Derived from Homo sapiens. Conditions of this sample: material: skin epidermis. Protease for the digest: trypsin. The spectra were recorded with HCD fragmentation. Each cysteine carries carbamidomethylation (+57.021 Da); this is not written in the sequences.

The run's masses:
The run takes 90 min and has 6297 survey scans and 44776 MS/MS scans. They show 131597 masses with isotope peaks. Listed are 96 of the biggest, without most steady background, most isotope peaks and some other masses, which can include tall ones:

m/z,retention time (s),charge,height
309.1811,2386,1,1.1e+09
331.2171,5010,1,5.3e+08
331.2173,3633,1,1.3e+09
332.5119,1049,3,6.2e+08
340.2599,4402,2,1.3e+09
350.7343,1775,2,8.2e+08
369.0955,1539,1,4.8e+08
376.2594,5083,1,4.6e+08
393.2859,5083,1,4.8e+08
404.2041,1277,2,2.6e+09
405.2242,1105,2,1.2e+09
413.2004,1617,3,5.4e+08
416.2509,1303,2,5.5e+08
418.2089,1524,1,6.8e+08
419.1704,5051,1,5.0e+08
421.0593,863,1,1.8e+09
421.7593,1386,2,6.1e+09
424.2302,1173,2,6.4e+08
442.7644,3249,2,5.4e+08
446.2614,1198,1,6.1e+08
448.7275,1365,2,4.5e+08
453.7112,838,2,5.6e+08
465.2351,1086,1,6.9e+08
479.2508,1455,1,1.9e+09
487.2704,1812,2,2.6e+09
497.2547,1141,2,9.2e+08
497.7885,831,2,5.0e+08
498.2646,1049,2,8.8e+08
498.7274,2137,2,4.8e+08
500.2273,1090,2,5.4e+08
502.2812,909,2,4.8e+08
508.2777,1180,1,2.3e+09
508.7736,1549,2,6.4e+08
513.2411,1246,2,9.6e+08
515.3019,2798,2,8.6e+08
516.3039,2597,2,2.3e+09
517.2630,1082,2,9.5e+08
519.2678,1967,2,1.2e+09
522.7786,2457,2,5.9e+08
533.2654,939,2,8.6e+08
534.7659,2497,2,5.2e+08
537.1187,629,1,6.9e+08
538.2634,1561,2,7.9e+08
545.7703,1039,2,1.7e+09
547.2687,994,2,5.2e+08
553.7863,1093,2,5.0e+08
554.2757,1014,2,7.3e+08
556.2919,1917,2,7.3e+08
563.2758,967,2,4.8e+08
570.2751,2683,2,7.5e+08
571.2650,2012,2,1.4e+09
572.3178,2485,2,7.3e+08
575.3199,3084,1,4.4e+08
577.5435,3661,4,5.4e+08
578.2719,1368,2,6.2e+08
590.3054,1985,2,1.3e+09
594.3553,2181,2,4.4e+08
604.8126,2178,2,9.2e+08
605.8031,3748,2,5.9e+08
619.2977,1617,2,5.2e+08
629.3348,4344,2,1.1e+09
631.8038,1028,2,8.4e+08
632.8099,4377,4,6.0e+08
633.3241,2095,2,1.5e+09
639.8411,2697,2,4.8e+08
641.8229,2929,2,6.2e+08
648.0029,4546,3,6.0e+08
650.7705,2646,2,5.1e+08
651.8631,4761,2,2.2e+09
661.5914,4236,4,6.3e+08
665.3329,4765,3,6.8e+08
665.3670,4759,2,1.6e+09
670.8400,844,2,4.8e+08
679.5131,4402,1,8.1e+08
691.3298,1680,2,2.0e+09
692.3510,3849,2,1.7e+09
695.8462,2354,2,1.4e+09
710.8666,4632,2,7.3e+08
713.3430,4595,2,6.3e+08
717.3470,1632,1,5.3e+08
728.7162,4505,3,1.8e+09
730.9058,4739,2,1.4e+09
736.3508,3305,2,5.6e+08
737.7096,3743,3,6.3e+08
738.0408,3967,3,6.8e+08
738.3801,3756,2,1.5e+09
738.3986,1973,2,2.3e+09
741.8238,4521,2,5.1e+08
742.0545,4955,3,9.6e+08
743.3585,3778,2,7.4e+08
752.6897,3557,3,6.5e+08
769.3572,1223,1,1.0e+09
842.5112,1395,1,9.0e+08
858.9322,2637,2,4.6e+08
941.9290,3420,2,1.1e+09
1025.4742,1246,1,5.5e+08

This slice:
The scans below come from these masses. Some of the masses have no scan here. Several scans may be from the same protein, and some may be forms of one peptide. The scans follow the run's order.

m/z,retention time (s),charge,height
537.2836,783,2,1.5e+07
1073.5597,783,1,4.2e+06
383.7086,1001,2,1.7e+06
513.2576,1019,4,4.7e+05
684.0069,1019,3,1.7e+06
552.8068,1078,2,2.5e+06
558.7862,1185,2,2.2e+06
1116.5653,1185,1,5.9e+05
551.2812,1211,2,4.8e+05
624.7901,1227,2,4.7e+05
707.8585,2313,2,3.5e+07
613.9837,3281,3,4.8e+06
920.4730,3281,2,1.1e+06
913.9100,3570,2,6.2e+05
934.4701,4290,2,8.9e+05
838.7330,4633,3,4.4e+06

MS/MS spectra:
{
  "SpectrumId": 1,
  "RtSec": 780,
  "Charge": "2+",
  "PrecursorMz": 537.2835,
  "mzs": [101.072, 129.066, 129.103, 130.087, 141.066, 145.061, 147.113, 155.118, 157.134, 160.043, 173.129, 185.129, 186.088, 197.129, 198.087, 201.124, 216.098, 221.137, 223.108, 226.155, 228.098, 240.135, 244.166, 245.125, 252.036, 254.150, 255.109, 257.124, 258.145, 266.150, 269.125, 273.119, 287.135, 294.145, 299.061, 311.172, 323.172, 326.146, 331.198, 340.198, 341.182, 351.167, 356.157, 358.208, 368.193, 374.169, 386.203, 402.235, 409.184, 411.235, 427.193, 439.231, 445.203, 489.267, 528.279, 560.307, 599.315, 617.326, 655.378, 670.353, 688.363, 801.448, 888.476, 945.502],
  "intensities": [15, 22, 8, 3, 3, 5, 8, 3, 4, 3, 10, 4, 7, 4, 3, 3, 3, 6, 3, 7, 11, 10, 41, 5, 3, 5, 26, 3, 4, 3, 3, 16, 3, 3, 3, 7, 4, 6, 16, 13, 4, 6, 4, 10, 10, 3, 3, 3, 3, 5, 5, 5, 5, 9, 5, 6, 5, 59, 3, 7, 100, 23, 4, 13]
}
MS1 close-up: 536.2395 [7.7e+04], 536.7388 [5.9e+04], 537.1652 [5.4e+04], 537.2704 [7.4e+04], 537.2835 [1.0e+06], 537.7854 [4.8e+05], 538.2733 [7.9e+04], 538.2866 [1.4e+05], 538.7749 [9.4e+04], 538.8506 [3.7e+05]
Candidate: GAGSIAGASASPK
Chance of being right: 99%
Peak assignments: 101.07 [a2]; 129.07 [b2]; 129.10 [y1-H2O]; 130.09 [y1-NH3]; 145.06 [int GS]; 147.11 [y1]; 157.13 [int IA-CO]; 173.13 [int SI-CO]; 185.13 [int IA]; 186.09 [b3]; 198.09 [int AGS-H2O]; 201.12 [int SI]; 216.10 [int AGS]; 226.16 [y2-H2O]; 240.14 [int GSI-H2O]; 244.17 [y2]; 245.13 [a4]; 255.11 [b4-H2O]; 258.15 [int GSI]; 273.12 [b4]; 287.14 [int AGAS]; 331.20 [y3]; 358.21 [a5]; 368.19 [b5-H2O]; 386.20 [b5]; 402.24 [y4]; 439.23 [b6-H2O]; 489.27 [y5]; 528.28 [prec-H2O^2]; 560.31 [y6]; 599.32 [y7-H2O]; 617.33 [y7]; 670.35 [y8-H2O]; 688.36 [y8]; 801.45 [y9]; 888.48 [y10]; 945.50 [y11]

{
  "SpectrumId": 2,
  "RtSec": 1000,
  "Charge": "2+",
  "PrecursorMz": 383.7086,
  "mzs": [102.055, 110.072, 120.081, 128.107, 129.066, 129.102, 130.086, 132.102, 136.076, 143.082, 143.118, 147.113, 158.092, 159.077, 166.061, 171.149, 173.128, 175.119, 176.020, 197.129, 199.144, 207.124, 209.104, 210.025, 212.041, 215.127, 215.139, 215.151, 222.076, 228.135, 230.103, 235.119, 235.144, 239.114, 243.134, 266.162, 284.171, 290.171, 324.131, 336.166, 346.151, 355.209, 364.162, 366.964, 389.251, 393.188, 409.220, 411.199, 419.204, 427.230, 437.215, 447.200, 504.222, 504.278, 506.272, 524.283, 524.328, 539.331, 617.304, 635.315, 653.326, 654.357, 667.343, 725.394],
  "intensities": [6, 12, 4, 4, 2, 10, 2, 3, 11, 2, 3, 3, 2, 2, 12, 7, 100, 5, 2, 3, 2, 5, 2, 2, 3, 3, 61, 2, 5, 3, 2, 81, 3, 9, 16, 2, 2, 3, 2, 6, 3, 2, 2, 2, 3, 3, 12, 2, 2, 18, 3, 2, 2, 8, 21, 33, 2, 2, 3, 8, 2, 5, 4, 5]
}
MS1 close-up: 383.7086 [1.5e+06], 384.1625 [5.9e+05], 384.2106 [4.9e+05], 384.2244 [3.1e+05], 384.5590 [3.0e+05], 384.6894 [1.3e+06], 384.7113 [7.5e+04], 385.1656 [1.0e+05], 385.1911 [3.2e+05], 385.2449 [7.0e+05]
Candidate: IEPHTGL
Chance of being right: 98%
Peak assignments: 102.06 [immonium E]; 110.07 [immonium H]; 132.10 [y1]; 215.14 [a2]; 243.13 [b2]; 290.17 [y3]; 336.17 [int PHT]; 346.15 [int EPH-H2O]; 364.16 [int EPH]; 393.19 [int PHTG]; 409.22 [y4-H2O]; 427.23 [y4]; 506.27 [y5-H2O]; 524.28 [y5]; 617.30 [b6-H2O]; 635.32 [b6]; 653.33 [y6]

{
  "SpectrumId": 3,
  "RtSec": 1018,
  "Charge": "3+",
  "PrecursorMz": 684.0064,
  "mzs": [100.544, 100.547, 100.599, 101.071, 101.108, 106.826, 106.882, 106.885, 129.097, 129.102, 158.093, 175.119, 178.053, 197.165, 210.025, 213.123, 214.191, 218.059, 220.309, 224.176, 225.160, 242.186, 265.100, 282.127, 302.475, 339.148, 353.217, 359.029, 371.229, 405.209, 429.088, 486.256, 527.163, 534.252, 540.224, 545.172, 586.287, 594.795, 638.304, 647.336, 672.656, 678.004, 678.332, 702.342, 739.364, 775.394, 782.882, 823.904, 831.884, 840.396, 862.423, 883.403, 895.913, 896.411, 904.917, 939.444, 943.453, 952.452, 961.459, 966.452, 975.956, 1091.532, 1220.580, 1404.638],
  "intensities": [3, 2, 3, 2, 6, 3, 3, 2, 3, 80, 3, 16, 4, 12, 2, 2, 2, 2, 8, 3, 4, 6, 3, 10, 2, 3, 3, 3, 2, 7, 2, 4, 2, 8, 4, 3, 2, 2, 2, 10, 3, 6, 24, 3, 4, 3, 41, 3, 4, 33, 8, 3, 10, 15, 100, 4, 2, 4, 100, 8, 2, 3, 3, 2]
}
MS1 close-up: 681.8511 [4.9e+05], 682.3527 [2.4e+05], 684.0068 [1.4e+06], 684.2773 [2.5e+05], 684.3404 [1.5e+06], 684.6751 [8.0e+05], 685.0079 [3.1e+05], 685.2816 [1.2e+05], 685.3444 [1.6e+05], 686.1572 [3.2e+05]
Candidate: KLEDSTRETQSQLETER
Chance of being right: 99%
Peak assignments: 101.07 [immonium Q]; 101.11 [a1]; 158.09 [y1-NH3]; 175.12 [y1]; 214.19 [a2]; 224.18 [b2-H2O]; 225.16 [b2-NH3]; 242.19 [b2]; 353.22 [b3-H2O]; 371.23 [b3]; 405.21 [y3]; 486.26 [b4]; 534.25 [y4]; 586.29 [b10-NH3^2]; 594.80 [b10^2]; 647.34 [y5]; 678.00 [prec-H2O^3]; 678.33 [prec-NH3^3]; 702.34 [b12^2]; 739.36 [y12^2]; 775.39 [y6]; 782.88 [y13^2]; 831.88 [y14-NH3^2]; 840.40 [y14^2]; 862.42 [y7]; 895.91 [y15-H2O^2]; 896.41 [y15-NH3^2]; 904.92 [y15^2]; 952.45 [y16-H2O^2]; 961.46 [y16^2]; 1091.53 [y9]; 1220.58 [y10]

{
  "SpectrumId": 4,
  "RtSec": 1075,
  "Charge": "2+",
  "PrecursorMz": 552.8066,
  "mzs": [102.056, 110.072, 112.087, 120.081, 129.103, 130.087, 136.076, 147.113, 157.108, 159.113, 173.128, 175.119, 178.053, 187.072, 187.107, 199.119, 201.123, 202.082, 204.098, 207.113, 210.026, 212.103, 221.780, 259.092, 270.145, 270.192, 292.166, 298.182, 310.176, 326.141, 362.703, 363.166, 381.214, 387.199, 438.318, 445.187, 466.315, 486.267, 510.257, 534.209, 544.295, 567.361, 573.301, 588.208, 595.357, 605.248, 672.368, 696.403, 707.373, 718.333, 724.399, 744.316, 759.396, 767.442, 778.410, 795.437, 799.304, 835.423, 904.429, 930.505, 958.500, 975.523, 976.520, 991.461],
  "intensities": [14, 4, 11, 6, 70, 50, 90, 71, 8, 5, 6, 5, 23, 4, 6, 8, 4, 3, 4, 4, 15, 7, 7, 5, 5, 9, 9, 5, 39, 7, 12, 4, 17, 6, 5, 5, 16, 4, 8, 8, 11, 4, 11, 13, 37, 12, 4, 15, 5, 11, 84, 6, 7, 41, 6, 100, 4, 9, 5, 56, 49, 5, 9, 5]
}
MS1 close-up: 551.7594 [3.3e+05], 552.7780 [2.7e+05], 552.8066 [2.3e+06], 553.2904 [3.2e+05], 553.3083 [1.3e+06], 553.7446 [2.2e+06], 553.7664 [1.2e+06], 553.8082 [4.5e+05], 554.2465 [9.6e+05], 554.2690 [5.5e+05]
Candidate: RLPVEEAYK
Chance of being right: 99%
Peak assignments: 102.06 [immonium E]; 112.09 [immonium R-NH3]; 129.10 [y1-H2O]; 130.09 [y1-NH3]; 136.08 [immonium Y]; 147.11 [y1]; 259.09 [int EE]; 270.19 [b2]; 292.17 [y2-H2O]; 298.18 [b5^2]; 310.18 [y2]; 362.70 [b6^2]; 381.21 [y3]; 438.32 [a4]; 466.32 [b4]; 510.26 [y4]; 544.30 [prec-NH3^2]; 567.36 [a5]; 595.36 [b5]; 696.40 [a6]; 707.37 [b6-NH3]; 724.40 [b6]; 767.44 [a7]; 778.41 [b7-NH3]; 795.44 [b7]; 835.42 [y7]; 930.51 [a8]; 958.50 [b8]

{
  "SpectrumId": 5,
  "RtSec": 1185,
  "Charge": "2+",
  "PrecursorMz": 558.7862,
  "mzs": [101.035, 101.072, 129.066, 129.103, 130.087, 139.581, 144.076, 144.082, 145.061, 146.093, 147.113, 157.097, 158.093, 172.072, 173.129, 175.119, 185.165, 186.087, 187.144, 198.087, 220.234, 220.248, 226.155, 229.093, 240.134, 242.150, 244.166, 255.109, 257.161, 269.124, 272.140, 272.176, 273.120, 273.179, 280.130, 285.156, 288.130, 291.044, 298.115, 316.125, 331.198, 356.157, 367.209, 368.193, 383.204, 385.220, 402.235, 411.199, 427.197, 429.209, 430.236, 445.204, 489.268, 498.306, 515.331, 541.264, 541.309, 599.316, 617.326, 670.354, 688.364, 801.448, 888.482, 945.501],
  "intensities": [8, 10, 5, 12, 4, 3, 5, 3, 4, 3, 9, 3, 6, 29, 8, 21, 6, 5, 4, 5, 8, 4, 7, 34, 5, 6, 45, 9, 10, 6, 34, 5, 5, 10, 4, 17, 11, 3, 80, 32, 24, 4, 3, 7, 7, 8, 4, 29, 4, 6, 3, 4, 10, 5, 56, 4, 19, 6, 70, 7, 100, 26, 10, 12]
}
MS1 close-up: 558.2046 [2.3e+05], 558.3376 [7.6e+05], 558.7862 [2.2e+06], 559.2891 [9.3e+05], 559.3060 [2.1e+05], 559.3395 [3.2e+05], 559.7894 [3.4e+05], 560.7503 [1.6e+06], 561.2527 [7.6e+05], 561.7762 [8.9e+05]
Compared with scan 1, the neutral mass is about 43.01 Da heavier. Shared peaks include that scan's y3, y4, y5, y7, y8, y9, y10 and y11. Moved by the same mass: scan 1's b2 to 172.07, b3 to 229.09, b4 to 316.13, b5 to 429.21.
Candidate: [Carbamyl]-GAGSIAGASASPK
Chance of being right: 90%
Peak assignments: 101.04 [b1]; 101.07 [int AG-CO]; 129.07 [int AG]; 129.10 [y1-H2O]; 130.09 [y1-NH3]; 144.08 [a2]; 145.06 [int GS]; 147.11 [y1]; 172.07 [b2]; 226.16 [y2-H2O]; 229.09 [b3]; 242.15 [int IAG]; 244.17 [y2]; 272.14 [y6-NH3^2]; 288.13 [a4]; 298.12 [b4-H2O]; 316.13 [b4]; 331.20 [y3]; 402.24 [y4]; 411.20 [b5-H2O]; 429.21 [b5]; 489.27 [y5]; 599.32 [y7-H2O]; 617.33 [y7]; 670.35 [y8-H2O]; 688.36 [y8]; 801.45 [y9]; 888.48 [y10]; 945.50 [y11]

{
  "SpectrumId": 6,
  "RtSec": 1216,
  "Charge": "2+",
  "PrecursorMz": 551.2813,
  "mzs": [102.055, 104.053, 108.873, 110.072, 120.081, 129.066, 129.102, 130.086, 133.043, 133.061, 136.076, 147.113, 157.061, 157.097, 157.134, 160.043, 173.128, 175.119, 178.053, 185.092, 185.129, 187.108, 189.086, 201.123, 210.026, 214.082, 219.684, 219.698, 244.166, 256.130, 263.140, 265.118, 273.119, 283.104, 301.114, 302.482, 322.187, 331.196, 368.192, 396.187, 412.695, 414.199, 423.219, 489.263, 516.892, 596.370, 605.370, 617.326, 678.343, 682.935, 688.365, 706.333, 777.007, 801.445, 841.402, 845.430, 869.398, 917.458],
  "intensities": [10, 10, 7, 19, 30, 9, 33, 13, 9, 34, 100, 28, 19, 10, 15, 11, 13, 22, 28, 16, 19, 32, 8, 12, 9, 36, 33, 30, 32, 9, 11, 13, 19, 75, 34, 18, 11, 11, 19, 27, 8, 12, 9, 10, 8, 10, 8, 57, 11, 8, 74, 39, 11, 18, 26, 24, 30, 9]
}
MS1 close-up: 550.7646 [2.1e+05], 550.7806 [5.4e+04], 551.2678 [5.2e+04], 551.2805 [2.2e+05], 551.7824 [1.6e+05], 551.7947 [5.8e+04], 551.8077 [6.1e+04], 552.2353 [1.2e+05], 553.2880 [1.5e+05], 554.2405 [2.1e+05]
Compared with scan 1, this peptide measures about 28.00 Da heavier. Shared peaks include that scan's y1, y2, y3, y5, y7, y8 and y9. Shifted by that mass: scan 1's b2 to 157.06, b3 to 214.08, b4 to 301.11, b5 to 414.20.
Candidate: [Formyl]-GAGSIAGASASPK
Chance of being right: 90%
Peak assignments: 129.07 [a2]; 129.10 [y1-H2O]; 130.09 [y1-NH3]; 147.11 [y1]; 157.06 [b2]; 214.08 [b3]; 244.17 [y2]; 256.13 [int ASP]; 273.12 [a4]; 283.10 [b4-H2O]; 301.11 [b4]; 331.20 [y3]; 396.19 [b5-H2O]; 414.20 [b5]; 489.26 [y5]; 617.33 [y7]; 688.37 [y8]; 801.45 [y9]

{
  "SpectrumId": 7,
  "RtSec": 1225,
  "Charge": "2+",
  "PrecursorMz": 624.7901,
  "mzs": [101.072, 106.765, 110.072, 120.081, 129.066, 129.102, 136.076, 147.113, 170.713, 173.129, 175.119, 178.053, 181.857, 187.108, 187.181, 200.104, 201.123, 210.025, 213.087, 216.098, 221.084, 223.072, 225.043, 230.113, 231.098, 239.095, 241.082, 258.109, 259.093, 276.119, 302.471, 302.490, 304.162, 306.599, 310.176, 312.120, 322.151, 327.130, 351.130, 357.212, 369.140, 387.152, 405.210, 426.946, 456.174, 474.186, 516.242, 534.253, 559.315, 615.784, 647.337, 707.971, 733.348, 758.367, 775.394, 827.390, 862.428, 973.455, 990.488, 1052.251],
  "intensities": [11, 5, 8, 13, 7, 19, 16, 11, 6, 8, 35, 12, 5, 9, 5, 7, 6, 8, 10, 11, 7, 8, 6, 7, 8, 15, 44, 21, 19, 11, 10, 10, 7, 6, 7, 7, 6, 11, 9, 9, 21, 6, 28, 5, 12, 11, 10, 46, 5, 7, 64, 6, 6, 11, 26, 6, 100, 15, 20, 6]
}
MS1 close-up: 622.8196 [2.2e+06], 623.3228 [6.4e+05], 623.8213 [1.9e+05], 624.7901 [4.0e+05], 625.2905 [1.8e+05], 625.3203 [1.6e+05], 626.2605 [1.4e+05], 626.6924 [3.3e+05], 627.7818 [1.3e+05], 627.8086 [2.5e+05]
Compared with scan 3, the neutral mass is about 801.43 Da lighter. Shared peaks include that scan's y1, y3, y4, y5, y6 and y7.
Candidate: [Formyl]-ETQSQLETER
Chance of being right: 90%
Peak assignments: 101.07 [immonium Q]; 175.12 [y1]; 216.10 [int QS]; 230.11 [int TQ]; 231.10 [a2]; 241.08 [b2-H2O]; 259.09 [b2]; 304.16 [y2]; 369.14 [b3-H2O]; 387.15 [b3]; 405.21 [y3]; 456.17 [b4-H2O]; 474.19 [b4]; 516.24 [y4-H2O]; 534.25 [y4]; 615.78 [prec-H2O^2]; 647.34 [y5]; 758.37 [y6-NH3]; 775.39 [y6]; 862.43 [y7]; 973.46 [y8-NH3]; 990.49 [y8]

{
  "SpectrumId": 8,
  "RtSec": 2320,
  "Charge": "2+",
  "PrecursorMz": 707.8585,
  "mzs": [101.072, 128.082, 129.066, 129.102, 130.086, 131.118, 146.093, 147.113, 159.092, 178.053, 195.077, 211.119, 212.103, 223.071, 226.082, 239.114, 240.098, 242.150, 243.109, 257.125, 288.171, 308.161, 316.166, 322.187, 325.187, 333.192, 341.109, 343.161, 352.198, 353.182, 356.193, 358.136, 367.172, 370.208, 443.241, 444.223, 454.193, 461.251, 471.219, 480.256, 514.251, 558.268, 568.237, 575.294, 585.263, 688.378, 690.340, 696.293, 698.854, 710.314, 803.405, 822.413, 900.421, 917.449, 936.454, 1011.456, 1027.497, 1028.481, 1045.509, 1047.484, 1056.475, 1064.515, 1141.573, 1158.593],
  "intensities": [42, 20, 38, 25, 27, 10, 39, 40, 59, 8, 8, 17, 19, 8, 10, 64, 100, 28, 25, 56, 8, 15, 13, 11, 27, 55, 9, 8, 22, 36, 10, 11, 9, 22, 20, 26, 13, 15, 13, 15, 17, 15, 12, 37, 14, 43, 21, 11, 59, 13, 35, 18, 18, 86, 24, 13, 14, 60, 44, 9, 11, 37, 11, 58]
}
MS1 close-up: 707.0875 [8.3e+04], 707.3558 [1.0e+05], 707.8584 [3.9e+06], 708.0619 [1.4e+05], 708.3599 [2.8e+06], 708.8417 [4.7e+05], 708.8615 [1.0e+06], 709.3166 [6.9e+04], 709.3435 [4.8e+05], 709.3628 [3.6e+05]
Candidate: QQIQNDLNQWK
Chance of being right: 99%
Peak assignments: 101.07 [a1]; 129.10 [y1-H2O]; 130.09 [y1-NH3]; 147.11 [y1]; 159.09 [immonium W]; 239.11 [b2-H2O]; 240.10 [b2-NH3]; 242.15 [int QI]; 243.11 [int QN]; 257.13 [b2]; 316.17 [y2-NH3]; 333.19 [y2]; 343.16 [int NDL]; 352.20 [b3-H2O]; 353.18 [b3-NH3]; 356.19 [int IQN]; 358.14 [int QND]; 370.21 [b3]; 443.24 [y3-H2O]; 444.22 [y3-NH3]; 461.25 [y3]; 471.22 [int IQND]; 480.26 [b4-H2O]; 514.25 [y8-H2O^2]; 558.27 [y4-NH3]; 575.29 [y4]; 688.38 [y5]; 698.85 [prec-H2O^2]; 710.31 [b6-NH3]; 803.41 [y6]; 822.41 [b7-H2O]; 900.42 [y7-NH3]; 917.45 [y7]; 936.45 [b8-H2O]; 1027.50 [y8-H2O]; 1028.48 [y8-NH3]; 1045.51 [y8]; 1064.52 [b9-H2O]; 1141.57 [y9-NH3]; 1158.59 [y9]

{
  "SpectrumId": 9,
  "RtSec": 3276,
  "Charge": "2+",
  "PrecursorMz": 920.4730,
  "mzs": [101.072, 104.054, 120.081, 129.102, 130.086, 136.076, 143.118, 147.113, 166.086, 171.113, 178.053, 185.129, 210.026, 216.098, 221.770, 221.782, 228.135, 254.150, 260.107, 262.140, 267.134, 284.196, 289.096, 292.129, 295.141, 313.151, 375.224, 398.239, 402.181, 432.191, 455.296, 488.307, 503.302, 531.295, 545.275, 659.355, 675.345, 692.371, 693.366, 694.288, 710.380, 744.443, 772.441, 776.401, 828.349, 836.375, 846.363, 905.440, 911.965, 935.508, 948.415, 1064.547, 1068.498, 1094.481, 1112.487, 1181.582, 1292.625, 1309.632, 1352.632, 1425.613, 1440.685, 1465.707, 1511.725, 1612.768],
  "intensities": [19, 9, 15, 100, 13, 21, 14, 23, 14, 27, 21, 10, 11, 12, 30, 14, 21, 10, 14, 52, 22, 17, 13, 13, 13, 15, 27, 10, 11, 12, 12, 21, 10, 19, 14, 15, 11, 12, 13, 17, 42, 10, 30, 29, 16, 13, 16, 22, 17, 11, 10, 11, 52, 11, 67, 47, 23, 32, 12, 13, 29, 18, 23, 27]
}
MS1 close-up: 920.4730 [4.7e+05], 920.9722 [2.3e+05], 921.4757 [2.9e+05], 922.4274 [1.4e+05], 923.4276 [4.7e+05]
Candidate: KVTAMQLYECQLIDK
Chance of being right: 99%
Peak assignments: 101.07 [immonium Q]; 104.05 [immonium M]; 129.10 [y1-H2O]; 130.09 [y1-NH3]; 136.08 [immonium Y]; 147.11 [y1]; 260.11 [int MQ]; 262.14 [y2]; 289.10 [int CQ]; 375.22 [y3]; 402.18 [int CQL]; 432.19 [int TAMQ]; 488.31 [y4]; 503.30 [a5]; 531.30 [b5]; 659.36 [b6]; 744.44 [a7]; 772.44 [b7]; 776.40 [y6]; 905.44 [y7]; 911.97 [prec-NH3^2]; 935.51 [b8]; 1064.55 [b9]; 1068.50 [y8]; 1181.58 [y9]; 1292.63 [y10-NH3]; 1309.63 [y10]; 1352.63 [b11]; 1440.69 [y11]; 1465.71 [b12]; 1511.73 [y12]; 1612.77 [y13]

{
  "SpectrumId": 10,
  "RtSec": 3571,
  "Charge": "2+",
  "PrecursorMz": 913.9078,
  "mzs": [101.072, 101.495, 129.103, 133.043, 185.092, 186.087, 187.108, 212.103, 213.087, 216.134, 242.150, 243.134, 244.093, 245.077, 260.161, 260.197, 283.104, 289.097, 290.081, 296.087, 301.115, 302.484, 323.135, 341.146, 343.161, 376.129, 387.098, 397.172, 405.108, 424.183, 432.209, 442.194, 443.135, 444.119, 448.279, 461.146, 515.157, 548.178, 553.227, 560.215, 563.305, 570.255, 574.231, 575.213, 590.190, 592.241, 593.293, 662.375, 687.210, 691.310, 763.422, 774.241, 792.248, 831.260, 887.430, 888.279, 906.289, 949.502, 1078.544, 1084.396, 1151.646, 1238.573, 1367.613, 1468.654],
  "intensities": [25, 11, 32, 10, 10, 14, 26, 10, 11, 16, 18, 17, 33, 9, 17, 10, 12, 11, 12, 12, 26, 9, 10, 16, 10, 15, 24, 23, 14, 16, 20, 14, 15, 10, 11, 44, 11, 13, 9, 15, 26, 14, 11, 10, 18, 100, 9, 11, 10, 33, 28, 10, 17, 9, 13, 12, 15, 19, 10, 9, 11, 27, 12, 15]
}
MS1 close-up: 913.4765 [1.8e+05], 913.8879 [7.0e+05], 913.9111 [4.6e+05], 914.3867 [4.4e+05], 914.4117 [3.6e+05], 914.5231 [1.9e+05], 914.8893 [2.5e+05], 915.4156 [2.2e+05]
Candidate: ETQTECEWTVDTSKL
Chance of being right: 99%
Peak assignments: 101.07 [immonium Q]; 133.04 [immonium C(cam)]; 213.09 [b2-H2O]; 260.20 [y2]; 341.15 [b3-H2O]; 442.19 [b4-H2O]; 448.28 [y4]; 563.31 [y5]; 662.38 [y6]; 763.42 [y7]; 949.50 [y8]; 1078.54 [y9]; 1238.57 [y10]; 1367.61 [y11]; 1468.65 [y12]

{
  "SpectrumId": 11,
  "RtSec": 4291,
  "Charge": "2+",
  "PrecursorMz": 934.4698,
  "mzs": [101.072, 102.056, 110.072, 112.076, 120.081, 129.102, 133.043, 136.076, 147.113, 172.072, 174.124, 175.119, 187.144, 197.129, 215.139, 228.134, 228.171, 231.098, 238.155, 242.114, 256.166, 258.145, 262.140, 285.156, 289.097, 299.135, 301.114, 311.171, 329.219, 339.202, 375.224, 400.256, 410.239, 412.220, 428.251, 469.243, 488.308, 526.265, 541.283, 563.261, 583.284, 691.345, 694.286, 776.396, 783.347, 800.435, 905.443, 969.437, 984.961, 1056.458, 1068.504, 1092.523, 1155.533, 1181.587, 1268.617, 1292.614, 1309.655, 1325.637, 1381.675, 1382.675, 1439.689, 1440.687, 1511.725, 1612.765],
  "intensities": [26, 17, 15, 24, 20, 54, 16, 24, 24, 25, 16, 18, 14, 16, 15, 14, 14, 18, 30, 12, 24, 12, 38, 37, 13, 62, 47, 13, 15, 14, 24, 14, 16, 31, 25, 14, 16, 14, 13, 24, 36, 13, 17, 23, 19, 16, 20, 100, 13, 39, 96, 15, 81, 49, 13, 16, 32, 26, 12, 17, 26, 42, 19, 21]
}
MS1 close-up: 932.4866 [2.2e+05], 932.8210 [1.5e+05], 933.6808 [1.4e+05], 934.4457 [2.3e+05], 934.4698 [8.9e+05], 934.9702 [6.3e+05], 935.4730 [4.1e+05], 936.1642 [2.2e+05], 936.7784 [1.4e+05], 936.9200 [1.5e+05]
Candidate: [Formyl]-KVTAMQLYECQLIDK
Chance of being right: 40%
Also possible: K[Formyl]VTAMQLYECQLIDK [35%]; anything else [25%]
The fragments leave the site open.
Peak assignments for the leading candidate: 101.07 [immonium Q]; 102.06 [immonium E]; 129.10 [a1]; 133.04 [immonium C(cam)]; 136.08 [immonium Y]; 147.11 [y1]; 228.17 [a2]; 238.16 [b2-H2O]; 256.17 [b2]; 262.14 [y2]; 289.10 [int CQ]; 329.22 [a3]; 339.20 [b3-H2O]; 375.22 [y3]; 400.26 [a4]; 410.24 [b4-H2O]; 428.25 [b4]; 488.31 [y4]; 541.28 [b5-H2O]; 776.40 [y6]; 800.44 [b7]; 905.44 [y7]; 1068.50 [y8]; 1181.59 [y9]; 1292.61 [y10-NH3]; 1309.66 [y10]; 1440.69 [y11]; 1511.73 [y12]; 1612.77 [y13]

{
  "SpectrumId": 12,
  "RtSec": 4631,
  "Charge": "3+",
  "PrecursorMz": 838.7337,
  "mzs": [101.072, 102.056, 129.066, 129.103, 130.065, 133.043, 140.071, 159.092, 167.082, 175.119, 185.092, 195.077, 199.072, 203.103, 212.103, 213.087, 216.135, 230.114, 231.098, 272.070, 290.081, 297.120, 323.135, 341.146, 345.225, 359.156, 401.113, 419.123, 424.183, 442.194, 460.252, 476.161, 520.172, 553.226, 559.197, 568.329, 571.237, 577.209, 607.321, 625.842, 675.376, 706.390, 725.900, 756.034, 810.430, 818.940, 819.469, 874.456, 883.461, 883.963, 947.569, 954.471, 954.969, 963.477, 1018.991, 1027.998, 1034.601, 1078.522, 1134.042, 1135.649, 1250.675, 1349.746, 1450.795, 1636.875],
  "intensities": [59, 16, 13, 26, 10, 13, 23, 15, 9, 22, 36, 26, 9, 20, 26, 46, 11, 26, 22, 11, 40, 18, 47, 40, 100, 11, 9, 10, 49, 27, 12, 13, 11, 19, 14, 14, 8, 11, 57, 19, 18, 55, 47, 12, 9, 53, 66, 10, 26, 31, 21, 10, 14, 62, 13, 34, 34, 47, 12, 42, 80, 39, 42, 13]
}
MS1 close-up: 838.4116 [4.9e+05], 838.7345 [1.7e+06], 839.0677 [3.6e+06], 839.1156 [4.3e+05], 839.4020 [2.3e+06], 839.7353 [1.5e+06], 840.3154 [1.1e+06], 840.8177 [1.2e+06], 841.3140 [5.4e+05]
Against scan 10, this peptide measures about 687.38 Da heavier. Shifted by that mass: that scan's y2 to 947.57 (y8 here), y4 to 1135.65 (y10 here), y5 to 1250.68 (y11 here), y6 to 1349.75 (y12 here), y7 to 1450.80 (y13 here).
Candidate: ETQTECEWTVDTSKLVFDGLR
Chance of being right: 99%
Peak assignments: 101.07 [immonium Q]; 102.06 [a1]; 133.04 [immonium C(cam)]; 159.09 [immonium W]; 175.12 [y1]; 203.10 [a2]; 212.10 [int TQ-H2O]; 213.09 [b2-H2O]; 216.14 [int SK]; 230.11 [int TQ]; 231.10 [b2]; 272.07 [int EC-H2O]; 290.08 [int EC]; 341.15 [b3-H2O]; 345.23 [y3]; 359.16 [b3]; 401.11 [int ECE-H2O]; 419.12 [int ECE]; 442.19 [b4-H2O]; 460.25 [y4]; 476.16 [int CEW]; 520.17 [int TECE]; 568.33 [y10^2]; 571.24 [b5-H2O]; 577.21 [int CEWT]; 607.32 [y5]; 625.84 [y11^2]; 675.38 [y12^2]; 706.39 [y6]; 725.90 [y13^2]; 810.43 [y14-NH3^2]; 818.94 [y14^2]; 819.47 [y7]; 874.46 [y15-H2O^2]; 883.46 [y15^2]; 883.96 [y15^2 isotope]; 947.57 [y8]; 954.47 [y16-H2O^2]; 954.97 [y16-NH3^2]; 963.48 [y16^2]; 1018.99 [y17-H2O^2]; 1028.00 [y17^2]; 1034.60 [y9]; 1078.52 [y18^2]; 1134.04 [y19-NH3^2]; 1135.65 [y10]; 1250.68 [y11]; 1349.75 [y12]; 1450.80 [y13]; 1636.88 [y14]

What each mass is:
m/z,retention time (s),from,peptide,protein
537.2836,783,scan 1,GAGSIAGASASPK,DSP
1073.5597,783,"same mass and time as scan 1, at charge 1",GAGSIAGASASPK,DSP
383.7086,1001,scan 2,IEPHTGL,DSP
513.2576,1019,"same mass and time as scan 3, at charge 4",KLEDSTRETQSQLETER,DSP
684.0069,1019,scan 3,KLEDSTRETQSQLETER,DSP
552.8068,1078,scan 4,RLPVEEAYK,DSP
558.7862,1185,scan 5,[Carbamyl]-GAGSIAGASASPK,DSP
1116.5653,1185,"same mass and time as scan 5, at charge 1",[Carbamyl]-GAGSIAGASASPK,DSP
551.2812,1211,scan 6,[Formyl]-GAGSIAGASASPK,DSP
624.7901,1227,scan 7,[Formyl]-ETQSQLETER,DSP
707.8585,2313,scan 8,QQIQNDLNQWK,DSP
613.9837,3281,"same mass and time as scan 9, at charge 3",KVTAMQLYECQLIDK,DSP
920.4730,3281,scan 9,KVTAMQLYECQLIDK,DSP
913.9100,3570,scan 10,ETQTECEWTVDTSKL,DSP
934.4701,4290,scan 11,[Formyl]-KVTAMQLYECQLIDK (only a guess),"DSP, if the peptide is right"
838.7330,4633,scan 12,ETQTECEWTVDTSKLVFDGLR,DSP

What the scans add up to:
- Scans 1, 2, 3, 4, 5, 6, 7, 8, 9, 10 and 12: 9 peptides of Desmoplakin (DSP, P15924). These scans cover residues 1858-1868, 1916-1932, 1952-1972, 1974-1988, 2014-2026, 2192-2198 and 2309-2317 of its 2871 residues. Scan 11 may belong here too.